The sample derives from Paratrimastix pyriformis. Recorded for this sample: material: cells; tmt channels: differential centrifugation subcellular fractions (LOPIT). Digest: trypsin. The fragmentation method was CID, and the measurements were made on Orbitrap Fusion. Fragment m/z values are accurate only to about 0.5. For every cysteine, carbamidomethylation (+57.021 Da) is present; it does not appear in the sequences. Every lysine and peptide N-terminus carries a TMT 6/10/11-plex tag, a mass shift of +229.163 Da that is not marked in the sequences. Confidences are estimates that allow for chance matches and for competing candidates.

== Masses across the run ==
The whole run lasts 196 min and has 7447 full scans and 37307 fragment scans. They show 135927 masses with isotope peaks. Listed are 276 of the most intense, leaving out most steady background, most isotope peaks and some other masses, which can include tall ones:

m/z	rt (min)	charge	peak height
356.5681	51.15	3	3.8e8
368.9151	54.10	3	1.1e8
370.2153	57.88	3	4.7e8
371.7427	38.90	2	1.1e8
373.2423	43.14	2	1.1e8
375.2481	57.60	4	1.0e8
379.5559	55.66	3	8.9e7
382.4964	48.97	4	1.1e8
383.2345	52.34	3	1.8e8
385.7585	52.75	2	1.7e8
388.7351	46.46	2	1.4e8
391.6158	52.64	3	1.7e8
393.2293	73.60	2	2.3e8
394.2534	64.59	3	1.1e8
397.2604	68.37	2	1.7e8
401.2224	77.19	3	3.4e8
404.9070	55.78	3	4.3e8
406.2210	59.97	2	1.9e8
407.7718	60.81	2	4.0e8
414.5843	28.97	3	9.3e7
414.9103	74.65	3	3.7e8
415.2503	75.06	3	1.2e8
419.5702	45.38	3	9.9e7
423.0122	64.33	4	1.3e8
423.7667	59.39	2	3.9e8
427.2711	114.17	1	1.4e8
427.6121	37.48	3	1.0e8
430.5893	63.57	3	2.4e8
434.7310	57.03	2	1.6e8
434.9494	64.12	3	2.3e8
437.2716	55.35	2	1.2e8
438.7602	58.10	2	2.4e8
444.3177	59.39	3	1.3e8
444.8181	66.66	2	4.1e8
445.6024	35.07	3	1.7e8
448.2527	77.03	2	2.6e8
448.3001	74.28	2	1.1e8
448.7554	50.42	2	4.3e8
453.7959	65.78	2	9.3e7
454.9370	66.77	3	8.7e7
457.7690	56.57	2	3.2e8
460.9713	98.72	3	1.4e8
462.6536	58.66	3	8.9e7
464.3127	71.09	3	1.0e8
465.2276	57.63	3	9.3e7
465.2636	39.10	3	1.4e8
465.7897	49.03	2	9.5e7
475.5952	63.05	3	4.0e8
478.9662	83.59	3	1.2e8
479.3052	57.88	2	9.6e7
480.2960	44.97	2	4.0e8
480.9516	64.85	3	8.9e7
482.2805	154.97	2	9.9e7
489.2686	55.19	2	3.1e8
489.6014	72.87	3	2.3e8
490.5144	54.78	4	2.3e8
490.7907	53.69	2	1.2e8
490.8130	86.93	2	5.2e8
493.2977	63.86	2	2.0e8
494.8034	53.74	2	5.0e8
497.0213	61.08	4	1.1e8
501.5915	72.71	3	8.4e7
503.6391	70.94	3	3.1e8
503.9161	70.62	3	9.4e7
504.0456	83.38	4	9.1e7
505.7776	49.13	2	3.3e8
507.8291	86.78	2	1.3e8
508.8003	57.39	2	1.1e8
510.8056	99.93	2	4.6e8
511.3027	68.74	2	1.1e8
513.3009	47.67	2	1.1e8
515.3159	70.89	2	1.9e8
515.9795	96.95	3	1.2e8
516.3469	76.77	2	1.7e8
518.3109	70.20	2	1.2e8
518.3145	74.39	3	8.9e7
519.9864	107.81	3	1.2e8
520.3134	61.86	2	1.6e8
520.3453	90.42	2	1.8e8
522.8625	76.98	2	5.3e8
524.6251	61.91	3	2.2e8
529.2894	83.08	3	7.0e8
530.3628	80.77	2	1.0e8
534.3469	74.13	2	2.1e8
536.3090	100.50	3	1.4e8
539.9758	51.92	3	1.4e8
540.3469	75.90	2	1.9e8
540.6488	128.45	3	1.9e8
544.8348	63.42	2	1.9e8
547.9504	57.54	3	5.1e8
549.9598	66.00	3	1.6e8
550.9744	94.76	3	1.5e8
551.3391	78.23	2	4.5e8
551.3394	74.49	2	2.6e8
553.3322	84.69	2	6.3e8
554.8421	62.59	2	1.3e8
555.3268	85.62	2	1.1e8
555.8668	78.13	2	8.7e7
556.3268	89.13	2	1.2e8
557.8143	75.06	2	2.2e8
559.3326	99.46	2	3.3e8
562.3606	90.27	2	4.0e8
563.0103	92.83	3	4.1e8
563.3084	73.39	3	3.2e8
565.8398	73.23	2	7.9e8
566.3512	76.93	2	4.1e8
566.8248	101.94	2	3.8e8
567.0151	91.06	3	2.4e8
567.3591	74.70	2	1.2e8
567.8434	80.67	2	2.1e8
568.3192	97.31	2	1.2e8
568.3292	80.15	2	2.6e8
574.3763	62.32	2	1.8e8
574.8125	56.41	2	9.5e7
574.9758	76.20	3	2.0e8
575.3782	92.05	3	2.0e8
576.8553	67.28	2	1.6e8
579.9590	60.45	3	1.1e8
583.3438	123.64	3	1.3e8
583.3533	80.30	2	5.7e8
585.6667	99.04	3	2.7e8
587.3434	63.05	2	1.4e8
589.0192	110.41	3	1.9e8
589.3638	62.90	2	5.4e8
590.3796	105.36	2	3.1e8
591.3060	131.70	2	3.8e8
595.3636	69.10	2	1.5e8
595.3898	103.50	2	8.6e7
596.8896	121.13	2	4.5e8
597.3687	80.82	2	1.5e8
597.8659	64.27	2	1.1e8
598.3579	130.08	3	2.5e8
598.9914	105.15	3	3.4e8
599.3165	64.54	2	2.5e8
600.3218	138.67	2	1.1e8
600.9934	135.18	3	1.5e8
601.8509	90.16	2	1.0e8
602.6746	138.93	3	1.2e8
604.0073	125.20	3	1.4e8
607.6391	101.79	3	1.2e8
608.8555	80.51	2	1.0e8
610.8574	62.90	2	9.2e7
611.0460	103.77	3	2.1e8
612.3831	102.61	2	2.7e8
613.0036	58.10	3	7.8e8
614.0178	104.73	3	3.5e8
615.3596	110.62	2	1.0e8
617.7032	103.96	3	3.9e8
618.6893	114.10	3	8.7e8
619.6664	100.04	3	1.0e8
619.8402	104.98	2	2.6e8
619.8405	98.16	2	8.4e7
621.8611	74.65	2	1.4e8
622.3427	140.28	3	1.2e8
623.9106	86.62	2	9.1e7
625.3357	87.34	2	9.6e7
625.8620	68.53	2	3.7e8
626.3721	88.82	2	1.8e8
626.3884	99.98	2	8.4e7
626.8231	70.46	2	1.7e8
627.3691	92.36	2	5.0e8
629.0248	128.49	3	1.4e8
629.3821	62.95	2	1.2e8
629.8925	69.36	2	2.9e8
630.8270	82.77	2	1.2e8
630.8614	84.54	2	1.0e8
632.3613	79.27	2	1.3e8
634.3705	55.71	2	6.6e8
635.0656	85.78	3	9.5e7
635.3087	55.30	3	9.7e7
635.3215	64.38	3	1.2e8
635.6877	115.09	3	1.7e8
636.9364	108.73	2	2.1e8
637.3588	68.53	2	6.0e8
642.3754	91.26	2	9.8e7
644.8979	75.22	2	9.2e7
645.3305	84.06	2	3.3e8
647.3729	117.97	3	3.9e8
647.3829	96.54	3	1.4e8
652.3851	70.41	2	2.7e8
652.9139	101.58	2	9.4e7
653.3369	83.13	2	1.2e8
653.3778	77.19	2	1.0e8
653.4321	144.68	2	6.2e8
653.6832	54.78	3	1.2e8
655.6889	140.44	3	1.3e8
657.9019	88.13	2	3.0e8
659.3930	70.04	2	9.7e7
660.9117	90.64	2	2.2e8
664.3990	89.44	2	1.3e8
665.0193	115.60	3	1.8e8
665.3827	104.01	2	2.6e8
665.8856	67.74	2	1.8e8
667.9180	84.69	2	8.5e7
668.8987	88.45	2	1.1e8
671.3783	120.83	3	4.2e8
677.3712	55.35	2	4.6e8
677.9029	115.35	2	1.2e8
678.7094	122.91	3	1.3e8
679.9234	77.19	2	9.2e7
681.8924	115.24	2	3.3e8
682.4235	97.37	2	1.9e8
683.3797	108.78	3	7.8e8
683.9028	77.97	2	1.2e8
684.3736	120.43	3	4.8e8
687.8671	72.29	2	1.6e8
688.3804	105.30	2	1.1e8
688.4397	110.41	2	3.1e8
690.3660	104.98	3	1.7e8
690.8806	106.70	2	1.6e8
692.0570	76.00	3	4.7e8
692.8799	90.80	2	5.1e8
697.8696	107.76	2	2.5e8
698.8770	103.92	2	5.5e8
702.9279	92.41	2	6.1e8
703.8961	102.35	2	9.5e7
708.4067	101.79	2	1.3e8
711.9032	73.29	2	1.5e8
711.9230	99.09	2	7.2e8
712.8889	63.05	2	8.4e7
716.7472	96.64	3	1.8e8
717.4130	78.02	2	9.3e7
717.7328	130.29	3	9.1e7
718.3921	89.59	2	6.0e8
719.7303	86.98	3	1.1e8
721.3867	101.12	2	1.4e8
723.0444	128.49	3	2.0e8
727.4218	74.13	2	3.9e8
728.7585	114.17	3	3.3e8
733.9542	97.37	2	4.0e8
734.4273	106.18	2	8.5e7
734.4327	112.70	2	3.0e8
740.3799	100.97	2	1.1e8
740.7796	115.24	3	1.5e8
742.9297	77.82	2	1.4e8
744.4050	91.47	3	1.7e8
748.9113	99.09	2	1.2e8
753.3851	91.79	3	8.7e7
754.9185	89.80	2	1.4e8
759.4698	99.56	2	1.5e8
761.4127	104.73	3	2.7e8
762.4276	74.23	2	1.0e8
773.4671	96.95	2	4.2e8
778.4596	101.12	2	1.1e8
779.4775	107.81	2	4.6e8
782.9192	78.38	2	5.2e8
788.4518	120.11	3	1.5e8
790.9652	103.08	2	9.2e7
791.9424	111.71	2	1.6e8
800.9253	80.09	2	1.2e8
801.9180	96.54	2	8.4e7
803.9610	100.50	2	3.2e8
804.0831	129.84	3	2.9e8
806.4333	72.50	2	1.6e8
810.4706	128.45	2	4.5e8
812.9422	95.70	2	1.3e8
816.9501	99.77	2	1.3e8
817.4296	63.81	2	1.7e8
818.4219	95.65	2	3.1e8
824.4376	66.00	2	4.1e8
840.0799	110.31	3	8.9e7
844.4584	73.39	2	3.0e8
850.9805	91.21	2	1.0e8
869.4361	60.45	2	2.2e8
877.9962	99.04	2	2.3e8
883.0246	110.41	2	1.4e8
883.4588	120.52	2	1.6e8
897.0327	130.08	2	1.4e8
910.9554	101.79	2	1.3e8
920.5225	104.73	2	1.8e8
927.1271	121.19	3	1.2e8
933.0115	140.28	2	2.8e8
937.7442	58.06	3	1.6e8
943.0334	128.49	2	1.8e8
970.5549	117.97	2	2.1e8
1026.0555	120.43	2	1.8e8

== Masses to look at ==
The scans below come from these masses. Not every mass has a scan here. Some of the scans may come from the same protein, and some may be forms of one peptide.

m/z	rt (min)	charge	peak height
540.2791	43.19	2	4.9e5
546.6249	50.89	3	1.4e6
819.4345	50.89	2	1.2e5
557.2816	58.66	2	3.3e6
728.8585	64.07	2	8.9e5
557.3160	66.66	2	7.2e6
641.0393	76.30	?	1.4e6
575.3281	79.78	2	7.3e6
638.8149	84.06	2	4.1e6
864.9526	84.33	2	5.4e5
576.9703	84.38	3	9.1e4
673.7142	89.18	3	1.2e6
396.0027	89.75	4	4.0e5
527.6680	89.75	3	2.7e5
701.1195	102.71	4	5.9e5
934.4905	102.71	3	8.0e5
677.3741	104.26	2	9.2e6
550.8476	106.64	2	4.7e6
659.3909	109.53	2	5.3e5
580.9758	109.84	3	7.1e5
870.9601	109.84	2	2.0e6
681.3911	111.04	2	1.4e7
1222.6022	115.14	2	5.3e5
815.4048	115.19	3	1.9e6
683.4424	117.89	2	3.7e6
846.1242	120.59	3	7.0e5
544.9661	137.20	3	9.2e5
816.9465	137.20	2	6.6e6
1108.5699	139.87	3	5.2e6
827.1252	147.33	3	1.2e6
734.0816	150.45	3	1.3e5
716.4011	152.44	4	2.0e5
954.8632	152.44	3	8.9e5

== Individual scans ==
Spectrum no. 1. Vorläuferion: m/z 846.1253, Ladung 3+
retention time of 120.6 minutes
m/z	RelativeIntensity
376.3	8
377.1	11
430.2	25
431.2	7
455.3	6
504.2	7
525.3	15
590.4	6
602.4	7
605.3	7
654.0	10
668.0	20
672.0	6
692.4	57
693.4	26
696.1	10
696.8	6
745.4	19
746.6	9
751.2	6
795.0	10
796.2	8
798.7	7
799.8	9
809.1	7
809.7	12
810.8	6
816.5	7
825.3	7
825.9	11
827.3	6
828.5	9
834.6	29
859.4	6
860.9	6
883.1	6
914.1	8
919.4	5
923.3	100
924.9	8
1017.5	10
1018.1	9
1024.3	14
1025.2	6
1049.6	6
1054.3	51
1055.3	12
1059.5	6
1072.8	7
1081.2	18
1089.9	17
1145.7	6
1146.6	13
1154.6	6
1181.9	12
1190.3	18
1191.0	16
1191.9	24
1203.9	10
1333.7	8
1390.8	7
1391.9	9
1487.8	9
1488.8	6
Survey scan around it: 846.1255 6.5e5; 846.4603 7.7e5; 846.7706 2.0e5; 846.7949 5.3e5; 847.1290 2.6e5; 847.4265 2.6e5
Candidate: FISDKPGMGPEVQFDALAR
Match confidence: 99%
Fragment matches: 377.1: b1, 430.2: y4, 431.2: y4 isotope, 654.0: y16+++, 692.4: y6 or b4, 696.1: y13++, 745.4: b10++, 809.7: b11++, 914.1: b13-H2O++ or y15-H2O++, 919.4: y8, 923.3: y15++ or b13++, 1024.3: y17++, 1049.6: b5, 1054.3: b15++, 1089.9: b16++, 1145.7: y10, 1146.6: b6, 1181.9: b18++, 1203.9: b7, 1333.7: y12, 1390.8: y13, 1391.9: b9, 1487.8: y14

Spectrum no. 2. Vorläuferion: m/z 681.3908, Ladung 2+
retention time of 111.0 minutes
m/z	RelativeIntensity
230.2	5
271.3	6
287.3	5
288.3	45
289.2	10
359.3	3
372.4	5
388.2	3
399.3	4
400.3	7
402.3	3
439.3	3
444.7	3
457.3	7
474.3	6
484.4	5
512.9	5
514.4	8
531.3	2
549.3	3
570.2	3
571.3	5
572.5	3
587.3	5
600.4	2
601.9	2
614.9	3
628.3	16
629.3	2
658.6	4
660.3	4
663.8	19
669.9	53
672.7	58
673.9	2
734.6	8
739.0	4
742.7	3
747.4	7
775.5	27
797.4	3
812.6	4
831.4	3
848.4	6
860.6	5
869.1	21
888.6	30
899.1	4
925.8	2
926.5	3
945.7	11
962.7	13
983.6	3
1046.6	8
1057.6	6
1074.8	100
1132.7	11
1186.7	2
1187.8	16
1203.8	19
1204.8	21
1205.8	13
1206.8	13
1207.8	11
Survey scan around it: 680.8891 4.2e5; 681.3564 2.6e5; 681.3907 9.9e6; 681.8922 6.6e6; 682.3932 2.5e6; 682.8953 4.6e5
Candidate: GLNNFIGELR
Match confidence: 99%
Fragment matches: 271.3: y2-NH3, 287.3: b1, 288.3: y2, 372.4: a2, 399.3: y3-H2O, 457.3: y4-NH3, 474.3: y4, 514.4: b3, 587.3: y5, 600.4: a4, 628.3: b4, 629.3: b4 isotope, 672.7: precursor-H2O++, 734.6: y6, 775.5: b5, 848.4: y7, 860.6: a6, 888.6: b6, 945.7: b7, 962.7: y8, 1046.6: a8, 1074.8: b8, 1187.8: b9

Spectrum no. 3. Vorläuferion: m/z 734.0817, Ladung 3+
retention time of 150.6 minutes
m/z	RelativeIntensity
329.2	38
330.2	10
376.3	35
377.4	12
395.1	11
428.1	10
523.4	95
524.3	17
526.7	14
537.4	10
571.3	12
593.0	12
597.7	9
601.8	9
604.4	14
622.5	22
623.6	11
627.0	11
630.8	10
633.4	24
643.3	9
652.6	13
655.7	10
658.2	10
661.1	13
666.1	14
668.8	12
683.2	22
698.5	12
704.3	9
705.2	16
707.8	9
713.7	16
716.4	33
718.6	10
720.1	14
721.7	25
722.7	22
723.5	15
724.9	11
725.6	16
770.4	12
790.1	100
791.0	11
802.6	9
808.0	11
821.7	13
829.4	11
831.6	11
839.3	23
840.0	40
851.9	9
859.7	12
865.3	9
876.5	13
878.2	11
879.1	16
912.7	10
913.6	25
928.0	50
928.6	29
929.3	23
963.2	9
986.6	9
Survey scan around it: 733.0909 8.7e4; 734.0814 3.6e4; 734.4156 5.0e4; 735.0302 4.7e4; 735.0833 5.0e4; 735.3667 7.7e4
Candidate: GGLTVLTDSFTQEVFK
Match confidence: 99%
Fragment matches: 329.2: b5++, 376.3: y1, 377.4: y1 isotope, 523.4: y2, 524.3: y2 isotope, 537.4: b9++, 604.4: y3-H2O, 622.5: y3, 623.6: y3 isotope, 716.4: y10++ or b12-H2O++, 725.6: b12++, 770.4: b6, 790.1: b13++, 929.3: y14++, 986.6: b8

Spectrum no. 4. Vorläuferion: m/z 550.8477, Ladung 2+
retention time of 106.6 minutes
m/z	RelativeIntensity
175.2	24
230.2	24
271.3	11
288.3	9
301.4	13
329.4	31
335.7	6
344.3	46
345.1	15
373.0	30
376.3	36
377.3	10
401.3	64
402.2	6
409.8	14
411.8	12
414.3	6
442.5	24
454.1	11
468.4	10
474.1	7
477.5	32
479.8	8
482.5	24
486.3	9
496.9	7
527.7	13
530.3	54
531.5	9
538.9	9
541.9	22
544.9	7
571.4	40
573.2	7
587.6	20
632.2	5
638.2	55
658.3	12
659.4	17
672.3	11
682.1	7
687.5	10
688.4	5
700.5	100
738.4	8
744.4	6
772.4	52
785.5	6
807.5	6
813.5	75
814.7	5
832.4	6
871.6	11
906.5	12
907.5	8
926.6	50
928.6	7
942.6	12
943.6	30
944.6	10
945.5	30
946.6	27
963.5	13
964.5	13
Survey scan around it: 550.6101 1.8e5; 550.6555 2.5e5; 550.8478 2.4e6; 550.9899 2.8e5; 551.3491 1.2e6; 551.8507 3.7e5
Candidate: VIEEILR
Match confidence: 50%
Not ruled out: VLEELLR, probability 50%
I/L variants: identical fragment masses.
Fragment matches (top candidate): 175.2: y1, 271.3: y2-NH3, 288.3: y2, 301.4: a1, 329.4: b1, 401.3: y3, 402.2: y3 isotope, 414.3: a2, 442.5: b2, 530.3: y4, 531.5: y4 isotope, 541.9: precursor-H2O++, 571.4: b3, 659.4: y5, 700.5: b4, 772.4: y6, 785.5: a5, 813.5: b5, 814.7: b5 isotope, 926.6: b6

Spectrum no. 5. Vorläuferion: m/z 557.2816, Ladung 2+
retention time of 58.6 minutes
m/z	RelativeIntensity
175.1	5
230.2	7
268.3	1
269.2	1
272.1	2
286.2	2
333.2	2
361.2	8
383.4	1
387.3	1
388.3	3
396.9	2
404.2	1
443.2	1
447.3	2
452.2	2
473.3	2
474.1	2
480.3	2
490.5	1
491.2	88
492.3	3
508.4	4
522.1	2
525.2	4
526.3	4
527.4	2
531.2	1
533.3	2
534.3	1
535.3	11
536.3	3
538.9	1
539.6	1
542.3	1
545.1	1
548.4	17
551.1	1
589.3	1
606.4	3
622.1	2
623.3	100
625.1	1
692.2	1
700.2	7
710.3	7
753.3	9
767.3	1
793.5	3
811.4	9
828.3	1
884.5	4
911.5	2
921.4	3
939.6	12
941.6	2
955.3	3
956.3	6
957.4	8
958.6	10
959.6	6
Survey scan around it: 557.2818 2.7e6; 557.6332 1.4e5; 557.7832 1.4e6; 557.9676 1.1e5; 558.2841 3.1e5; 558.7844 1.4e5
Candidate: MFDSTQR
Match confidence: 99%
Fragment matches: 175.1: y1, 286.2: y2-NH3, 333.2: a1, 361.2: b1, 473.3: y4-H2O, 491.2: y4, 492.3: y4 isotope, 508.4: b2, 548.4: precursor-H2O++, 606.4: y5, 623.3: b3, 710.3: b4, 753.3: y6, 793.5: b5-H2O, 811.4: b5, 921.4: b6-H2O, 939.6: b6

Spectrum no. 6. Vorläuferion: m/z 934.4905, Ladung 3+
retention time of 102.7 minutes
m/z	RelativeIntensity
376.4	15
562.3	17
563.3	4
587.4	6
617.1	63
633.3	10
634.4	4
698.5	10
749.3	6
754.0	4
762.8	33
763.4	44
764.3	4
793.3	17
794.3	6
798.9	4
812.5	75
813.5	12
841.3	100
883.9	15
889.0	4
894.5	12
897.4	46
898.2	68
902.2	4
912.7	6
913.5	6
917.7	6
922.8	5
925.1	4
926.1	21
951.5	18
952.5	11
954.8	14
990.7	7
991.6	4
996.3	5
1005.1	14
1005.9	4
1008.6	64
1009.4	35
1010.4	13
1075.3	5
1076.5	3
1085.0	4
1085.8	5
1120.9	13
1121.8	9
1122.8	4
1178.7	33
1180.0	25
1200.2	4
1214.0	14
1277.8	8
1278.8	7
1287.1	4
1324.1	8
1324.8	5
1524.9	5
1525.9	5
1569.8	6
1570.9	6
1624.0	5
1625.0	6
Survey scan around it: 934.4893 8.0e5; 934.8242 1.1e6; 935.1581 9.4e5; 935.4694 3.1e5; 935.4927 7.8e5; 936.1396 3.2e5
Candidate: KSPSVCDYEVGIGGTCAWK
Match confidence: 99%
Fragment matches: 376.4: y1, 562.3: y2, 563.3: y2 isotope, 587.4: b1, 617.1: b7++, 633.3: y3, 634.4: y3 isotope, 698.5: b8++, 754.0: b9-H2O++, 762.8: b9++, 793.3: y4, 794.3: y4 isotope, 812.5: b10++, 841.3: b11++, 894.5: y5, 897.4: b12++, 926.1: b13++, 951.5: y6, 952.5: y6 isotope, 954.8: b14++, 1005.1: b15++, 1008.6: y7, 1009.4: y7 isotope, 1085.0: b16++, 1120.9: b17++, 1178.7: y9, 1214.0: b18++, 1277.8: y10, 1278.8: y10 isotope, 1524.9: b9, 1525.9: b9 isotope, 1569.8: y12, 1570.9: y12 isotope, 1624.0: b10, 1625.0: b10 isotope

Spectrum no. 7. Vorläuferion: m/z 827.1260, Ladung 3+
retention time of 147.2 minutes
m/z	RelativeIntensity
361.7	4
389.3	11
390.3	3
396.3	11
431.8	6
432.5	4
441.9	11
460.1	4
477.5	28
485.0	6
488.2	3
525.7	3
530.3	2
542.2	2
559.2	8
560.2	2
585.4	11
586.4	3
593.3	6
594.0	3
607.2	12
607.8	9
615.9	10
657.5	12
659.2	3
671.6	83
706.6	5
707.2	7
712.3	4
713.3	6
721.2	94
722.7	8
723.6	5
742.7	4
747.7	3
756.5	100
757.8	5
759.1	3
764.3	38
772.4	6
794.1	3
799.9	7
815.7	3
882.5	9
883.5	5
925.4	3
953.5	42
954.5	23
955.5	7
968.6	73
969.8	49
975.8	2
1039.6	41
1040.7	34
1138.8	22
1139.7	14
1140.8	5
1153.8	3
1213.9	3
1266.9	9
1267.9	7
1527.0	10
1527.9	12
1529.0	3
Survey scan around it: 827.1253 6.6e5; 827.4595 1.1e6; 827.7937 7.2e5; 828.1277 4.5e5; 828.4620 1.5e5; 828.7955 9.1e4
Candidate: ILEHCAPYQVAPVLEELLR
Match confidence: 99%
Fragment matches: 441.9: b5++, 477.5: b6++, 485.0: y8++, 530.3: y4, 585.4: b3, 586.4: b3 isotope, 607.2: b8++, 671.6: b9++, 721.2: b10++, 756.5: b11++, 764.3: y13++, 772.4: y6, 882.5: b5, 883.5: b5 isotope, 953.5: b6, 954.5: b6 isotope, 968.6: y8, 1039.6: y9, 1138.8: y10, 1139.7: y10 isotope, 1266.9: y11, 1267.9: y11 isotope, 1527.0: y13

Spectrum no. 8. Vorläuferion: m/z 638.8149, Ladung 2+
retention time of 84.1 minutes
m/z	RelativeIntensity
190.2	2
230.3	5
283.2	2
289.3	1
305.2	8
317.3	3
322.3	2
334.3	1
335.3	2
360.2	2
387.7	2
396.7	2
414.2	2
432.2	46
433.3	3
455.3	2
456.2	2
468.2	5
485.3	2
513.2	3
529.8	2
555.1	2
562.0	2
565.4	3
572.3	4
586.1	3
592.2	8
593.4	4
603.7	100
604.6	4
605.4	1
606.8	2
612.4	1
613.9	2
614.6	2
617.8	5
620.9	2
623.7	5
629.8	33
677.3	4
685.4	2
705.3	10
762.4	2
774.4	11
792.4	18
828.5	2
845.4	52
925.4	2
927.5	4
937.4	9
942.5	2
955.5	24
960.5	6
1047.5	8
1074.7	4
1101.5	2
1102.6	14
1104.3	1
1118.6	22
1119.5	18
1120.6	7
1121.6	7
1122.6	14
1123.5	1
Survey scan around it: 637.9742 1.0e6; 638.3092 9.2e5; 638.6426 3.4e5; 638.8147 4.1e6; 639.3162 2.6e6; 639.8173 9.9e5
Candidate: SDCLSYFR
Match confidence: 99%
Fragment matches: 305.2: y2-NH3, 317.3: b1, 322.3: y2, 414.2: b2-H2O, 432.2: b2, 433.3: b2 isotope, 468.2: y3-NH3, 485.3: y3, 572.3: y4, 592.2: b3, 593.4: b3 isotope, 629.8: precursor-H2O++, 705.3: b4, 774.4: b5-H2O, 792.4: b5, 845.4: y6, 927.5: a6, 937.4: b6-H2O, 942.5: y7-H2O, 955.5: b6, 960.5: y7, 1102.6: b7

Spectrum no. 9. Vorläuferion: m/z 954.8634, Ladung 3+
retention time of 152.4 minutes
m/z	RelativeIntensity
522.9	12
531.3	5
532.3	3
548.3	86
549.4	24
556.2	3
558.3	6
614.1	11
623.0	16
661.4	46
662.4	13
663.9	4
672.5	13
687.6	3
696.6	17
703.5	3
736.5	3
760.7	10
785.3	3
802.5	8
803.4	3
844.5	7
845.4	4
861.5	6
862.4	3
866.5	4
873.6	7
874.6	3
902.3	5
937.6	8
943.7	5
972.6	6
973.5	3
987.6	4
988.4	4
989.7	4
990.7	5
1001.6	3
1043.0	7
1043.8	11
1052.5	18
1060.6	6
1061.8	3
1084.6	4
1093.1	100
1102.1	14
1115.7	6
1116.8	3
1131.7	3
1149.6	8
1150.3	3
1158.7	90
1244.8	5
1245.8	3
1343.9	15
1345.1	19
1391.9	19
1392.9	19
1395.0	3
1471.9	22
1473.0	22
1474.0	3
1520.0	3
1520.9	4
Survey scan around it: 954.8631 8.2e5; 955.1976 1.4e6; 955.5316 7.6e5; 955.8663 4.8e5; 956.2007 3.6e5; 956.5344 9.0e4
Candidate: VVQFVANGAEVQPYAAQTVLPYLR
Match confidence: 99%
Fragment matches: 522.9: b8++, 548.3: y4, 549.4: y4 isotope, 623.0: b10++, 661.4: y5, 662.4: y5 isotope, 672.5: b11++, 696.6: y12++, 703.5: b4, 736.5: b12++, 760.7: y6 or y13++, 802.5: b5, 803.4: b5 isotope, 861.5: y7, 862.4: y7 isotope, 873.6: b6, 937.6: b16++, 972.6: y8-NH3, 973.5: y8-NH3 isotope, 987.6: b7, 989.7: y8, 1001.6: b17++, 1052.5: b18++, 1060.6: y9, 1061.8: y9 isotope, 1093.1: b19-H2O++, 1102.1: b19++, 1115.7: b9, 1116.8: b9 isotope, 1131.7: y10, 1244.8: b10, 1245.8: b10 isotope, 1343.9: b11, 1345.1: b23++, 1391.9: y12, 1392.9: y12 isotope, 1471.9: b12, 1473.0: b12 isotope, 1520.0: y13

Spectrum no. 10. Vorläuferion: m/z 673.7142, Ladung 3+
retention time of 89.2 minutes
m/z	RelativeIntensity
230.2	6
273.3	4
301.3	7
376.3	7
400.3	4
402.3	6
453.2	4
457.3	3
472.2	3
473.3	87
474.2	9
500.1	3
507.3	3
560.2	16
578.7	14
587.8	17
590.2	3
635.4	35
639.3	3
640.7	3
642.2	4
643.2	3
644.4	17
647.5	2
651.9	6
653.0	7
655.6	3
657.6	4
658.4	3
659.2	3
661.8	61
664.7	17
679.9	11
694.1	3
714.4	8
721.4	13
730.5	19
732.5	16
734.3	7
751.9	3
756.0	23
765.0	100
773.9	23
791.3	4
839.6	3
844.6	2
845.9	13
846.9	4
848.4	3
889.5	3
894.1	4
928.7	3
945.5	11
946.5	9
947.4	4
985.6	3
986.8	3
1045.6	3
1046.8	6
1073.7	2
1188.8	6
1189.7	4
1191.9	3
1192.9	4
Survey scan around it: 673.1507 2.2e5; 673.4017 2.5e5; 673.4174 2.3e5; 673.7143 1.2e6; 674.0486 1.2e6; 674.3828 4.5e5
Candidate: AQASFGPGQTLATSPK
Match confidence: 99%
Fragment matches: 273.3: a1, 301.3: b1, 376.3: y1, 473.3: y2 or b8++, 560.2: y3, 578.7: b10-H2O++, 587.8: b10++, 635.4: b11-H2O++, 644.4: b11++ or y4-NH3, 661.8: y4, 679.9: b12++, 714.4: y5-H2O, 721.4: b13-H2O++, 730.5: b13++, 732.5: y5, 765.0: b14-H2O++, 773.9: b14++, 791.3: b6, 945.5: b8, 1073.7: b9

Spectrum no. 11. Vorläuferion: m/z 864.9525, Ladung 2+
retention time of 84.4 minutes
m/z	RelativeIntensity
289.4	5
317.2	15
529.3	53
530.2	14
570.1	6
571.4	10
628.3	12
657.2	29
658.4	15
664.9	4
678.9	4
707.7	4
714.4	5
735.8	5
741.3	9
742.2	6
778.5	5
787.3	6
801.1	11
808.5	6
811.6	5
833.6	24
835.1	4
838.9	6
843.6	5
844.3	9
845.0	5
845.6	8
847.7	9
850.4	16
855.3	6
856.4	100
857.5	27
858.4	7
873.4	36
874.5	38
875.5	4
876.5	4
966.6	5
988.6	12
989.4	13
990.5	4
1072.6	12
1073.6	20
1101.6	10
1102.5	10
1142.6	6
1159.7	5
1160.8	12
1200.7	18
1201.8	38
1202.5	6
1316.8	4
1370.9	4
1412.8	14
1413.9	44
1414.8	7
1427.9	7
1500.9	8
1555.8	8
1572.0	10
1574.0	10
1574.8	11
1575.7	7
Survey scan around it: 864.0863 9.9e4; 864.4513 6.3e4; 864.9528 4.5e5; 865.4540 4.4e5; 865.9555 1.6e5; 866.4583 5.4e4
Candidate: SPDVLDSESPAVAGR
Match confidence: 99%
Fragment matches: 317.2: b1, 529.3: b3, 530.2: b3 isotope, 628.3: b4, 657.2: y7, 658.4: y7 isotope, 741.3: b5, 855.3: y9-H2O, 873.4: y9, 988.6: y10, 1072.6: b8, 1101.6: y11, 1159.7: b9, 1200.7: y12, 1412.8: y14

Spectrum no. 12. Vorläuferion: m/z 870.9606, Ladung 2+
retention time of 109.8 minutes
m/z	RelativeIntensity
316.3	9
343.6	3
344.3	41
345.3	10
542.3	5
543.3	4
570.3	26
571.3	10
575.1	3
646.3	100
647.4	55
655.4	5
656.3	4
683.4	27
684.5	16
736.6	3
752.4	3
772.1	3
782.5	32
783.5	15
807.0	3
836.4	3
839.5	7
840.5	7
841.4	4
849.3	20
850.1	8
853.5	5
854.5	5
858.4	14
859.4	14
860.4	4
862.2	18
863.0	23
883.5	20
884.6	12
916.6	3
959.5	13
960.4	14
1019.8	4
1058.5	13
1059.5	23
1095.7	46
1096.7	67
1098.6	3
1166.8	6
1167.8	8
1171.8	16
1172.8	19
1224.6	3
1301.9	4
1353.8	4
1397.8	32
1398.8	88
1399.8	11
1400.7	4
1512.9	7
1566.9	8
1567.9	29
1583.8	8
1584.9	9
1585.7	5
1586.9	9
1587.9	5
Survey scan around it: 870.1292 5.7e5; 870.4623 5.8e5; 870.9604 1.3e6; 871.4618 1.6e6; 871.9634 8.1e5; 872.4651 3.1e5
Candidate: NPEIVTPDAWVDR
Match confidence: 99%
Fragment matches: 316.3: a1, 344.3: b1, 542.3: a3, 570.3: b3, 571.3: b3 isotope, 646.3: y5, 647.4: y5 isotope, 655.4: a4, 683.4: b4, 782.5: b5, 783.5: b5 isotope, 840.5: y7-H2O, 858.4: y7, 862.2: precursor-H2O++, 883.5: b6, 884.6: b6 isotope, 959.5: y8, 1058.5: y9, 1095.7: b8, 1166.8: b9, 1171.8: y10, 1397.8: y12, 1566.9: b12

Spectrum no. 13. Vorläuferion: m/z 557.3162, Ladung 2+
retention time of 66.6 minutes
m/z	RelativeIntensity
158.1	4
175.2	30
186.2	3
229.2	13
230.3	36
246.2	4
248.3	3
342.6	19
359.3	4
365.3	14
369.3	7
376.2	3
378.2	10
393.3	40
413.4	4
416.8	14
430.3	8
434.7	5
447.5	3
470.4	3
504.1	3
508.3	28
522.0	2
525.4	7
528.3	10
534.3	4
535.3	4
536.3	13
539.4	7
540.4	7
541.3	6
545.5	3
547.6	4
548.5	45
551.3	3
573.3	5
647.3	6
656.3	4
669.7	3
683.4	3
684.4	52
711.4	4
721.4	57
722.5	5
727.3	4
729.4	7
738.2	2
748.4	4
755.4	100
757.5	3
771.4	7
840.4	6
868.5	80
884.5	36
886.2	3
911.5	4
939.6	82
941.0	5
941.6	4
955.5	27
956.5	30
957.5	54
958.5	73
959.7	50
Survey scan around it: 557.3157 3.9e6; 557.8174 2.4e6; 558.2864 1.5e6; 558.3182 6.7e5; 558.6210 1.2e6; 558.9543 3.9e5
Candidate: YYQALAR
Match confidence: 85%
Fragment matches: 158.1: y1-NH3, 175.2: y1, 229.2: y2-NH3, 246.2: y2, 359.3: y3, 365.3: a1, 393.3: b1, 430.3: y4, 528.3: a2, 548.5: precursor-H2O++, 656.3: a3, 684.4: b3, 721.4: y6, 722.5: y6 isotope, 755.4: b4, 868.5: b5, 911.5: a6, 939.6: b6

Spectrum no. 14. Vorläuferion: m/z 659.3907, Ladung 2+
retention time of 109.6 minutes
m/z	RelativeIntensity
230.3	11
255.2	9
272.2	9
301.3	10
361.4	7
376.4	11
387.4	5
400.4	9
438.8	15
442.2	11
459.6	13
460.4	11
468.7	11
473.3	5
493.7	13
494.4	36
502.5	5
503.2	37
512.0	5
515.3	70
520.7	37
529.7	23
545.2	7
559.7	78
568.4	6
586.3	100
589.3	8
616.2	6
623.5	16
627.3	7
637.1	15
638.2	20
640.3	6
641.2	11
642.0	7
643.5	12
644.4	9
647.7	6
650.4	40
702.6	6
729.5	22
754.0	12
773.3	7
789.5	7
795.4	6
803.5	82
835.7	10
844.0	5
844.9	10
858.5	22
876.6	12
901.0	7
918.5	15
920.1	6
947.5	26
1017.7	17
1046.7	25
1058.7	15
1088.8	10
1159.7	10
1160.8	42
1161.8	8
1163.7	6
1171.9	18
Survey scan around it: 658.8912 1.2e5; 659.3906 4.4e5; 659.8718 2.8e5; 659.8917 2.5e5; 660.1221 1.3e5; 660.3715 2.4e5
Candidate: AVDTIFAVPR
Match confidence: 99%
Fragment matches: 255.2: y2-NH3, 272.2: y2, 301.3: b1, 400.4: b2, 442.2: y4, 515.3: b3, 589.3: y5, 616.2: b4, 650.4: precursor-H2O++, 729.5: b5, 803.5: y7, 858.5: b6-H2O, 876.6: b6, 918.5: y8, 947.5: b7, 1017.7: y9, 1046.7: b8

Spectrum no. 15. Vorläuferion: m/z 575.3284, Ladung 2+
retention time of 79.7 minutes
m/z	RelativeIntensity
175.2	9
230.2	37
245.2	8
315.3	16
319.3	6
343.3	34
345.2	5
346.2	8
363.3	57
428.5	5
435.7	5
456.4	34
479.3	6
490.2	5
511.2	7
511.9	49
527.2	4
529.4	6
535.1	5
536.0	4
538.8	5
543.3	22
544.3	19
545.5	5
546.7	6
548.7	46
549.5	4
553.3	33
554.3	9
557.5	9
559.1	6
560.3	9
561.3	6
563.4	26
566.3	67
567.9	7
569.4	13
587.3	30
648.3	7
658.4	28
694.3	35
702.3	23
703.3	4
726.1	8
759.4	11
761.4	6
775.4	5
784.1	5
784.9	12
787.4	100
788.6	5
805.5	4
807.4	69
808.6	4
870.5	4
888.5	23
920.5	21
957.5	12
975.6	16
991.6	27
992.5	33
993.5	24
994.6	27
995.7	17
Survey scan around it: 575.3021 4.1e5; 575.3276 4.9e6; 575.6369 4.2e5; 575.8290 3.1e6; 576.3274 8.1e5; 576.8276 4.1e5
Candidate: LLMAETSR
Match confidence: 99%
Fragment matches: 175.2: y1, 245.2: y2-NH3, 315.3: a1, 343.3: b1, 345.2: y3-H2O, 346.2: y3-NH3, 363.3: y3, 428.5: a2, 456.4: b2, 563.4: y5, 566.3: precursor-H2O++, 569.4: b3-H2O, 587.3: b3, 658.4: b4, 694.3: y6, 787.4: b5, 788.6: b5 isotope, 807.4: y7, 870.5: b6-H2O, 888.5: b6, 957.5: b7-H2O, 975.6: b7

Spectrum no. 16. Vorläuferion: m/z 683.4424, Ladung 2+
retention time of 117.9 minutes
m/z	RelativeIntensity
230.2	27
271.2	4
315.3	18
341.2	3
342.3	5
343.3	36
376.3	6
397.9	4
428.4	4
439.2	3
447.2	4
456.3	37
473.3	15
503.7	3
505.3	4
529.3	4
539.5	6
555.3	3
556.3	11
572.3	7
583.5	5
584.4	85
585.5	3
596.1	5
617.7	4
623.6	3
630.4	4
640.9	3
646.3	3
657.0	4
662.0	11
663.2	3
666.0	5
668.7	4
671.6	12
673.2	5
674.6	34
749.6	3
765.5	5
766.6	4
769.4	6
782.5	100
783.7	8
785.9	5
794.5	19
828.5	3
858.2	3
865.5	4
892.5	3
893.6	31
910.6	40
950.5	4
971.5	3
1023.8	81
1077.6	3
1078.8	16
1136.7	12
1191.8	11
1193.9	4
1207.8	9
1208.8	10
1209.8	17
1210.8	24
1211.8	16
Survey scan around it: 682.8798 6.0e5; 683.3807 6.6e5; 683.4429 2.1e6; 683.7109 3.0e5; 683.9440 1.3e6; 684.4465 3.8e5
Candidate: ILQPLVGQLR
Match confidence: 99%
Fragment matches: 271.2: y2-NH3, 315.3: a1, 343.3: b1, 428.4: a2, 456.3: b2, 473.3: y4, 555.3: y5-NH3, 556.3: a3, 572.3: y5, 584.4: b3, 585.5: b3 isotope, 674.6: precursor-H2O++, 765.5: y7-NH3, 782.5: y7, 783.7: y7 isotope, 794.5: b5, 893.6: b6, 910.6: y8, 950.5: b7, 1023.8: y9, 1078.8: b8, 1191.8: b9

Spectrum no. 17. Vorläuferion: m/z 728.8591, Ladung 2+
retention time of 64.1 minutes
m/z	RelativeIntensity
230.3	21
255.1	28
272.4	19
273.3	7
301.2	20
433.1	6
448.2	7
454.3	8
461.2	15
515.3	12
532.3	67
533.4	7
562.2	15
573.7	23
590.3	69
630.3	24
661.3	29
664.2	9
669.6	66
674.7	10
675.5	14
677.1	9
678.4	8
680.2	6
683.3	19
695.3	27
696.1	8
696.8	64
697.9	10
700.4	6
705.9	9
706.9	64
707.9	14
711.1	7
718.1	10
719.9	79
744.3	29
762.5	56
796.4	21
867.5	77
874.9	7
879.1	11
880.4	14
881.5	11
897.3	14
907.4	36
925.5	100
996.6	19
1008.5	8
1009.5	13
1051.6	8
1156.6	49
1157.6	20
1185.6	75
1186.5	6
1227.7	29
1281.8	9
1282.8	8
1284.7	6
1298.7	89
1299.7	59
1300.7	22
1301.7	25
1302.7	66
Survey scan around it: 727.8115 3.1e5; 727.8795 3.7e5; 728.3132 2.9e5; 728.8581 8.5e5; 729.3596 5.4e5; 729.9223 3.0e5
Candidate: ACEATYPYPR
Match confidence: 99%
Fragment matches: 255.1: y2-NH3, 272.4: y2, 301.2: b1, 433.1: a2, 461.2: b2, 515.3: y4-NH3, 532.3: y4, 533.4: y4 isotope, 562.2: a3, 590.3: b3, 661.3: b4, 678.4: y5-NH3, 695.3: y5, 696.1: y5 isotope, 719.9: precursor-H2O++, 744.3: b5-H2O, 762.5: b5, 796.4: y6, 867.5: y7, 907.4: b6-H2O, 925.5: b6, 996.6: y8, 1156.6: y9, 1157.6: y9 isotope, 1185.6: b8, 1186.5: b8 isotope

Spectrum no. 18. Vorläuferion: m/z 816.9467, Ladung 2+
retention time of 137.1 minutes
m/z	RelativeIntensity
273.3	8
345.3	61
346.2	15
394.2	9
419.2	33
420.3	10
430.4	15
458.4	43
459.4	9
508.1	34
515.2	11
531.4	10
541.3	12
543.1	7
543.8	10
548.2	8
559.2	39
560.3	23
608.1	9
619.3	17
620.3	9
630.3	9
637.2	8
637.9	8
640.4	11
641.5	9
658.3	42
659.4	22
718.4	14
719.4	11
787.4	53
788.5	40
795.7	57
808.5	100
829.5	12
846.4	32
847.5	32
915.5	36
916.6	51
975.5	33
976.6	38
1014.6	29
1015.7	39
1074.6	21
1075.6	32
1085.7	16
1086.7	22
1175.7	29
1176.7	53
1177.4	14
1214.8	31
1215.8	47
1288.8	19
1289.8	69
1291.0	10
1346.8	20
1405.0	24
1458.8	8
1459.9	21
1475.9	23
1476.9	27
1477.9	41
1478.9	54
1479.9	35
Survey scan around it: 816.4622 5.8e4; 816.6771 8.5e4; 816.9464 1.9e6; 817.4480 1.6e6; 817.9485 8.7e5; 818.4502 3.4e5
Candidate: DLTVEQVAEMLR
Match confidence: 99%
Fragment matches: 345.3: b1, 419.2: y3, 420.3: y3 isotope, 430.4: a2, 458.4: b2, 459.4: b2 isotope, 531.4: a3, 541.3: b3-H2O, 548.2: y4, 559.2: b3, 619.3: y5, 630.3: a4, 640.4: b4-H2O, 658.3: b4, 659.4: b4 isotope, 718.4: y6, 787.4: b5, 829.5: y7-NH3, 846.4: y7, 915.5: b6, 975.5: y8, 1014.6: b7, 1074.6: y9, 1085.7: b8, 1175.7: y10, 1214.8: b9, 1288.8: y11, 1458.8: b11

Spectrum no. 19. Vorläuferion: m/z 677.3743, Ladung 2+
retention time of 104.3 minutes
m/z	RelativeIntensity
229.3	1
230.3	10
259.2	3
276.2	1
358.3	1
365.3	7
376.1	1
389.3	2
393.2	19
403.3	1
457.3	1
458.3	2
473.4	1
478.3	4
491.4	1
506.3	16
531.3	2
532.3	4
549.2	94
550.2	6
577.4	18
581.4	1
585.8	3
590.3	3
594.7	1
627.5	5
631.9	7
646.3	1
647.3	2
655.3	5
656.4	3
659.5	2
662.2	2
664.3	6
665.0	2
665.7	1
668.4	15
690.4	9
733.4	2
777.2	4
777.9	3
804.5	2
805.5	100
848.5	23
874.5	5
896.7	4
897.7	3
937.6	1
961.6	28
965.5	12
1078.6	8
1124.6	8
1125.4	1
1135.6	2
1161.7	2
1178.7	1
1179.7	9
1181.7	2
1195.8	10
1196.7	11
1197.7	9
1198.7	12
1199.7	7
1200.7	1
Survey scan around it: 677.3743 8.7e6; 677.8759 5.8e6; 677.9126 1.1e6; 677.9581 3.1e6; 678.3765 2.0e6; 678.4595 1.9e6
Candidate: YLALDCITR
Match confidence: 99%
Fragment matches: 259.2: y2-NH3, 276.2: y2, 365.3: a1, 389.3: y3, 393.2: b1, 478.3: a2, 506.3: b2, 532.3: y4-NH3, 549.2: y4, 550.2: y4 isotope, 577.4: b3, 647.3: y5-NH3, 664.3: y5, 668.4: precursor-H2O++, 690.4: b4, 805.5: b5, 848.5: y7, 961.6: y8, 965.5: b6, 1078.6: b7, 1179.7: b8

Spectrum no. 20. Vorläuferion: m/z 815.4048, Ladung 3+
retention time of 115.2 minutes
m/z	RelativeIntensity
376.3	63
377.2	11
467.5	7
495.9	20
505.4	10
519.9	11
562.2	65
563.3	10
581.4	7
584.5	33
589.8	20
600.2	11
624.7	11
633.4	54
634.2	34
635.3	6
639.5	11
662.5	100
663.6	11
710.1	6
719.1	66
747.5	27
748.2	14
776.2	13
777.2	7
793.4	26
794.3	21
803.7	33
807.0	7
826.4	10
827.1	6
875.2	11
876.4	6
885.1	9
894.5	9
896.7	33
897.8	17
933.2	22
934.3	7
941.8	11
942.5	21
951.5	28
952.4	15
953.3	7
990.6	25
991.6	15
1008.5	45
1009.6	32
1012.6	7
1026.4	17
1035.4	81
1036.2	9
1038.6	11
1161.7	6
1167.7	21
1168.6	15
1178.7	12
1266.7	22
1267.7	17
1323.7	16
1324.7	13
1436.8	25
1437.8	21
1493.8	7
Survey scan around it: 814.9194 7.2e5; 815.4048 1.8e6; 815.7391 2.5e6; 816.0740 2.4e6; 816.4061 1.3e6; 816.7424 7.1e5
Relative to scan 6, this peptide measures about 357.26 Da lighter. Recurring here: scan 6's y1, y2, y3, y4, y5, y6, y7 and y9. Moved by the same mass, divided by the ion's charge: scan 6's b8++ to 519.9 (b7++ here), b9 to 1167.7 (b8 here), b9++ to 584.5 (b8++ here), b10 to 1266.7 (b9 here), b11++ to 662.5 (b10++ here).
Candidate: SPSVCDYEVGIGGTCAWK
Match confidence: 99%
Fragment matches: 376.3: y1, 377.2: y1 isotope, 519.9: b7++, 562.2: y2, 563.3: y2 isotope, 584.5: b8++, 589.8: y9++, 600.2: b4, 633.4: y3, 639.5: y10++, 662.5: b10++, 710.1: b11-H2O++, 719.1: b11++, 747.5: b12++, 776.2: b13++, 793.4: y4, 826.4: b14++, 894.5: y5, 941.8: b16++, 951.5: y6, 952.4: y6 isotope, 990.6: y7-H2O, 991.6: y7-H2O isotope, 1008.5: y7, 1009.6: y7 isotope, 1035.4: b17++, 1038.6: b7, 1161.7: y9-NH3, 1167.7: b8, 1168.6: b8 isotope, 1178.7: y9, 1266.7: b9, 1267.7: b9 isotope, 1323.7: b10, 1324.7: b10 isotope, 1436.8: b11, 1437.8: b11 isotope, 1493.8: b12

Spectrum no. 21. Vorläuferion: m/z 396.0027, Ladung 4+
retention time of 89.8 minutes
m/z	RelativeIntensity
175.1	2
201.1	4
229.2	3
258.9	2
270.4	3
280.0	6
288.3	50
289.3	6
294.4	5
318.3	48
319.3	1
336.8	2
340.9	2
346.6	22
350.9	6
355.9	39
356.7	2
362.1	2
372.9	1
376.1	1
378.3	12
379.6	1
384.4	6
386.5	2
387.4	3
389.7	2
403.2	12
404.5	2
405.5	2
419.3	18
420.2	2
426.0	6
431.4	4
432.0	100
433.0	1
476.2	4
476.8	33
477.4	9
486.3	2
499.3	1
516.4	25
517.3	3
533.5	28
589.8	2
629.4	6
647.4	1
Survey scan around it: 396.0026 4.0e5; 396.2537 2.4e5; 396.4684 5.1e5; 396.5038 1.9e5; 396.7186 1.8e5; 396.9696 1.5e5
Candidate: KLHDLLDLR
Match confidence: 98%
Fragment matches: 175.1: y1, 288.3: y2, 318.3: b4+++, 350.9: b2++, 355.9: b5+++, 403.2: y3, 419.3: b3++, 432.0: b7+++, 476.8: b4++, 516.4: y4, 517.3: y4 isotope, 533.5: b5++, 629.4: y5

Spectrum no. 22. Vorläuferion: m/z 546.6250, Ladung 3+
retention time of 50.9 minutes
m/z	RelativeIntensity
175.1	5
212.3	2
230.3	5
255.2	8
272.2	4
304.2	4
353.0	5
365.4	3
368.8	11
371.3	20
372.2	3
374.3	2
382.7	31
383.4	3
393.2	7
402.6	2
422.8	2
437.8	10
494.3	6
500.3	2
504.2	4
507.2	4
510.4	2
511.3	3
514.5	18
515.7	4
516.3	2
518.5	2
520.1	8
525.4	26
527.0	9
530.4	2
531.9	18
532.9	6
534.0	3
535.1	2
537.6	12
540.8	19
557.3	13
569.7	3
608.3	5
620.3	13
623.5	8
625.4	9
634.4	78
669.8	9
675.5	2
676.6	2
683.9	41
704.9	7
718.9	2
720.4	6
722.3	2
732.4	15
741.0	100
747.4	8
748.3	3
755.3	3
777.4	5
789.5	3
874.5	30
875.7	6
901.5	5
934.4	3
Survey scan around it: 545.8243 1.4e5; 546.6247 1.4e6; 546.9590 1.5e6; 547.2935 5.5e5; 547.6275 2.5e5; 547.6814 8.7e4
Candidate: YTNRPGYGEVPR
Match confidence: 99%
Fragment matches: 175.1: y1, 255.2: y2-NH3, 272.2: y2, 371.3: y3, 372.2: y3 isotope, 382.7: b4++, 393.2: b1, 437.8: y8++, 494.3: b2, 500.3: y4, 540.8: precursor-H2O+++, 557.3: y5, 608.3: b3, 623.5: y11++, 625.4: b9-H2O++, 634.4: b9++, 683.9: b10++, 720.4: y6, 732.4: b11++, 747.4: b4-NH3, 748.3: b4-NH3 isotope, 777.4: y7, 874.5: y8

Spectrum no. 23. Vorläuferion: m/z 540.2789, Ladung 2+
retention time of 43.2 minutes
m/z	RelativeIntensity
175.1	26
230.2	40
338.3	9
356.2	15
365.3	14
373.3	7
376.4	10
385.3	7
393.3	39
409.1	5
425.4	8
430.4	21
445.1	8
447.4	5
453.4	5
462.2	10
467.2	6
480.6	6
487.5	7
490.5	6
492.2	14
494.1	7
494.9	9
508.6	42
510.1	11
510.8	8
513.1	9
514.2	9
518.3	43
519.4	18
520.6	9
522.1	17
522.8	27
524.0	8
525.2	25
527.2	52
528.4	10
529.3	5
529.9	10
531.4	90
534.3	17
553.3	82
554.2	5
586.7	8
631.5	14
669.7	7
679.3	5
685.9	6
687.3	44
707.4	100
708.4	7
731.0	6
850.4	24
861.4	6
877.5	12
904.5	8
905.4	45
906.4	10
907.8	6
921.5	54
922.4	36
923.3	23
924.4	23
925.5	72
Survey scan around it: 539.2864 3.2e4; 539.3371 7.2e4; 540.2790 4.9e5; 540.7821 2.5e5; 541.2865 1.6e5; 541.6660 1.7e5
Candidate: YCPGPTR
Match confidence: 98%
Fragment matches: 175.1: y1, 356.2: y3-NH3, 365.3: a1, 373.3: y3, 393.3: b1, 430.4: y4, 525.2: a2, 527.2: y5, 528.4: y5 isotope, 531.4: precursor-H2O++, 553.3: b2, 554.2: b2 isotope, 687.3: y6, 707.4: b4, 708.4: b4 isotope, 877.5: a6, 905.4: b6, 906.4: b6 isotope

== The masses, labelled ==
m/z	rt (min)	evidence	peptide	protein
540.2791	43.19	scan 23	YCPGPTR	Uncharacterized protein (A0ABQ8UC81)
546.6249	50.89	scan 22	YTNRPGYGEVPR	Flagellar associated protein (A0ABQ8U541)
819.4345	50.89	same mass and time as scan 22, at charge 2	YTNRPGYGEVPR	Flagellar associated protein (A0ABQ8U541)
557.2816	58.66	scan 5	MFDSTQR	Protein transport protein SEC23 (A0ABQ8UF08)
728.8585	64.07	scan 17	ACEATYPYPR	Uncharacterized protein (A0ABQ8UC81)
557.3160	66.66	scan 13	YYQALAR	Protein transport protein SEC23 (A0ABQ8UF08)
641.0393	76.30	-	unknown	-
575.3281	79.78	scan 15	LLMAETSR	AP-2 complex subunit alpha-1 (A0ABQ8USV9)
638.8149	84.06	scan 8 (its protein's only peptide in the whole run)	SDCLSYFR	Thiol protease aleurain (A0ABQ8UUF0) (rests on one peptide)
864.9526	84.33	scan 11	SPDVLDSESPAVAGR	Uncharacterized protein (A0ABQ8UC81)
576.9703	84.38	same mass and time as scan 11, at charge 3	SPDVLDSESPAVAGR	Uncharacterized protein (A0ABQ8UC81)
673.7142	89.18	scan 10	AQASFGPGQTLATSPK	Flagellar associated protein (A0ABQ8U541)
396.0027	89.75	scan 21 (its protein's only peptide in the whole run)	KLHDLLDLR	Proteasome activator Blm10 middle HEAT repeats region domain-containing protein (A0ABQ8UKH7) (rests on one peptide)
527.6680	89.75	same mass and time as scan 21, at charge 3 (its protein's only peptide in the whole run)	KLHDLLDLR	Proteasome activator Blm10 middle HEAT repeats region domain-containing protein (A0ABQ8UKH7) (rests on one peptide)
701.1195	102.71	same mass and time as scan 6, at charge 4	KSPSVCDYEVGIGGTCAWK	Protein transport protein SEC23 (A0ABQ8UF08)
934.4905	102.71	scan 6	KSPSVCDYEVGIGGTCAWK	Protein transport protein SEC23 (A0ABQ8UF08)
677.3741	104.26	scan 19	YLALDCITR	AP-2 complex subunit alpha-1 (A0ABQ8USV9)
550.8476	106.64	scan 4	VIEEILR (I or L uncertain)	Pumilio 5 (A0ABQ8UDS5)
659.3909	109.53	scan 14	AVDTIFAVPR	Flagellar associated protein (A0ABQ8U541)
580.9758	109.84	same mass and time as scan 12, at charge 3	NPEIVTPDAWVDR	AP-2 complex subunit alpha-1 (A0ABQ8USV9)
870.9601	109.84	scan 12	NPEIVTPDAWVDR	AP-2 complex subunit alpha-1 (A0ABQ8USV9)
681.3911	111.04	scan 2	GLNNFIGELR	AP-2 complex subunit alpha-1 (A0ABQ8USV9)
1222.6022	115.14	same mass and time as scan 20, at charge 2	SPSVCDYEVGIGGTCAWK	Protein transport protein SEC23 (A0ABQ8UF08)
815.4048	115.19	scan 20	SPSVCDYEVGIGGTCAWK	Protein transport protein SEC23 (A0ABQ8UF08)
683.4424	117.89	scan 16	ILQPLVGQLR	Pumilio 5 (A0ABQ8UDS5)
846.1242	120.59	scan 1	FISDKPGMGPEVQFDALAR	AP-2 complex subunit alpha-1 (A0ABQ8USV9)
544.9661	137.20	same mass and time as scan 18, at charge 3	DLTVEQVAEMLR	Protein transport protein SEC23 (A0ABQ8UF08)
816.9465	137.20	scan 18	DLTVEQVAEMLR	Protein transport protein SEC23 (A0ABQ8UF08)
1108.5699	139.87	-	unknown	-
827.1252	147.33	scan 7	ILEHCAPYQVAPVLEELLR	Pumilio 5 (A0ABQ8UDS5)
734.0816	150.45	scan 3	GGLTVLTDSFTQEVFK	Protein transport protein SEC23 (A0ABQ8UF08)
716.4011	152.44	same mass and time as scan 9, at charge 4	VVQFVANGAEVQPYAAQTVLPYLR	AP-2 complex subunit alpha-1 (A0ABQ8USV9)
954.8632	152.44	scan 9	VVQFVANGAEVQPYAAQTVLPYLR	AP-2 complex subunit alpha-1 (A0ABQ8USV9)

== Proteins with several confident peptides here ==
- Scans 1, 2, 9, 12, 15 and 19: 6 peptides of AP-2 complex subunit alpha-1 (PAPYR_3269, A0ABQ8USV9). These scans cover residues 8-17, 150-157, 175-187, 338-346, 453-476 and 498-516 of its 2134 residues.
- Scans 3, 5, 6, 13, 18 and 20: 6 peptides of Protein transport protein SEC23 (PAPYR_9636, A0ABQ8UF08). These scans cover residues 141-152, 263-269, 301-316, 322-328 and 361-379 of its 697 residues.
- Scans 4, 7 and 16: 3 peptides of Pumilio 5 (PAPYR_7762, A0ABQ8UDS5). These scans cover residues 718-736 and 844-853 of its 916 residues.
- Scans 10, 14 and 22: 3 peptides of Flagellar associated protein (PAPYR_10843, A0ABQ8U541). These scans cover residues 35-50, 102-111 and 120-131 of its 238 residues.
- Scans 11, 17 and 23: 3 peptides of Uncharacterized protein (PAPYR_10876, A0ABQ8UC81). These scans cover residues 93-99, 212-221 and 712-726 of its 1160 residues.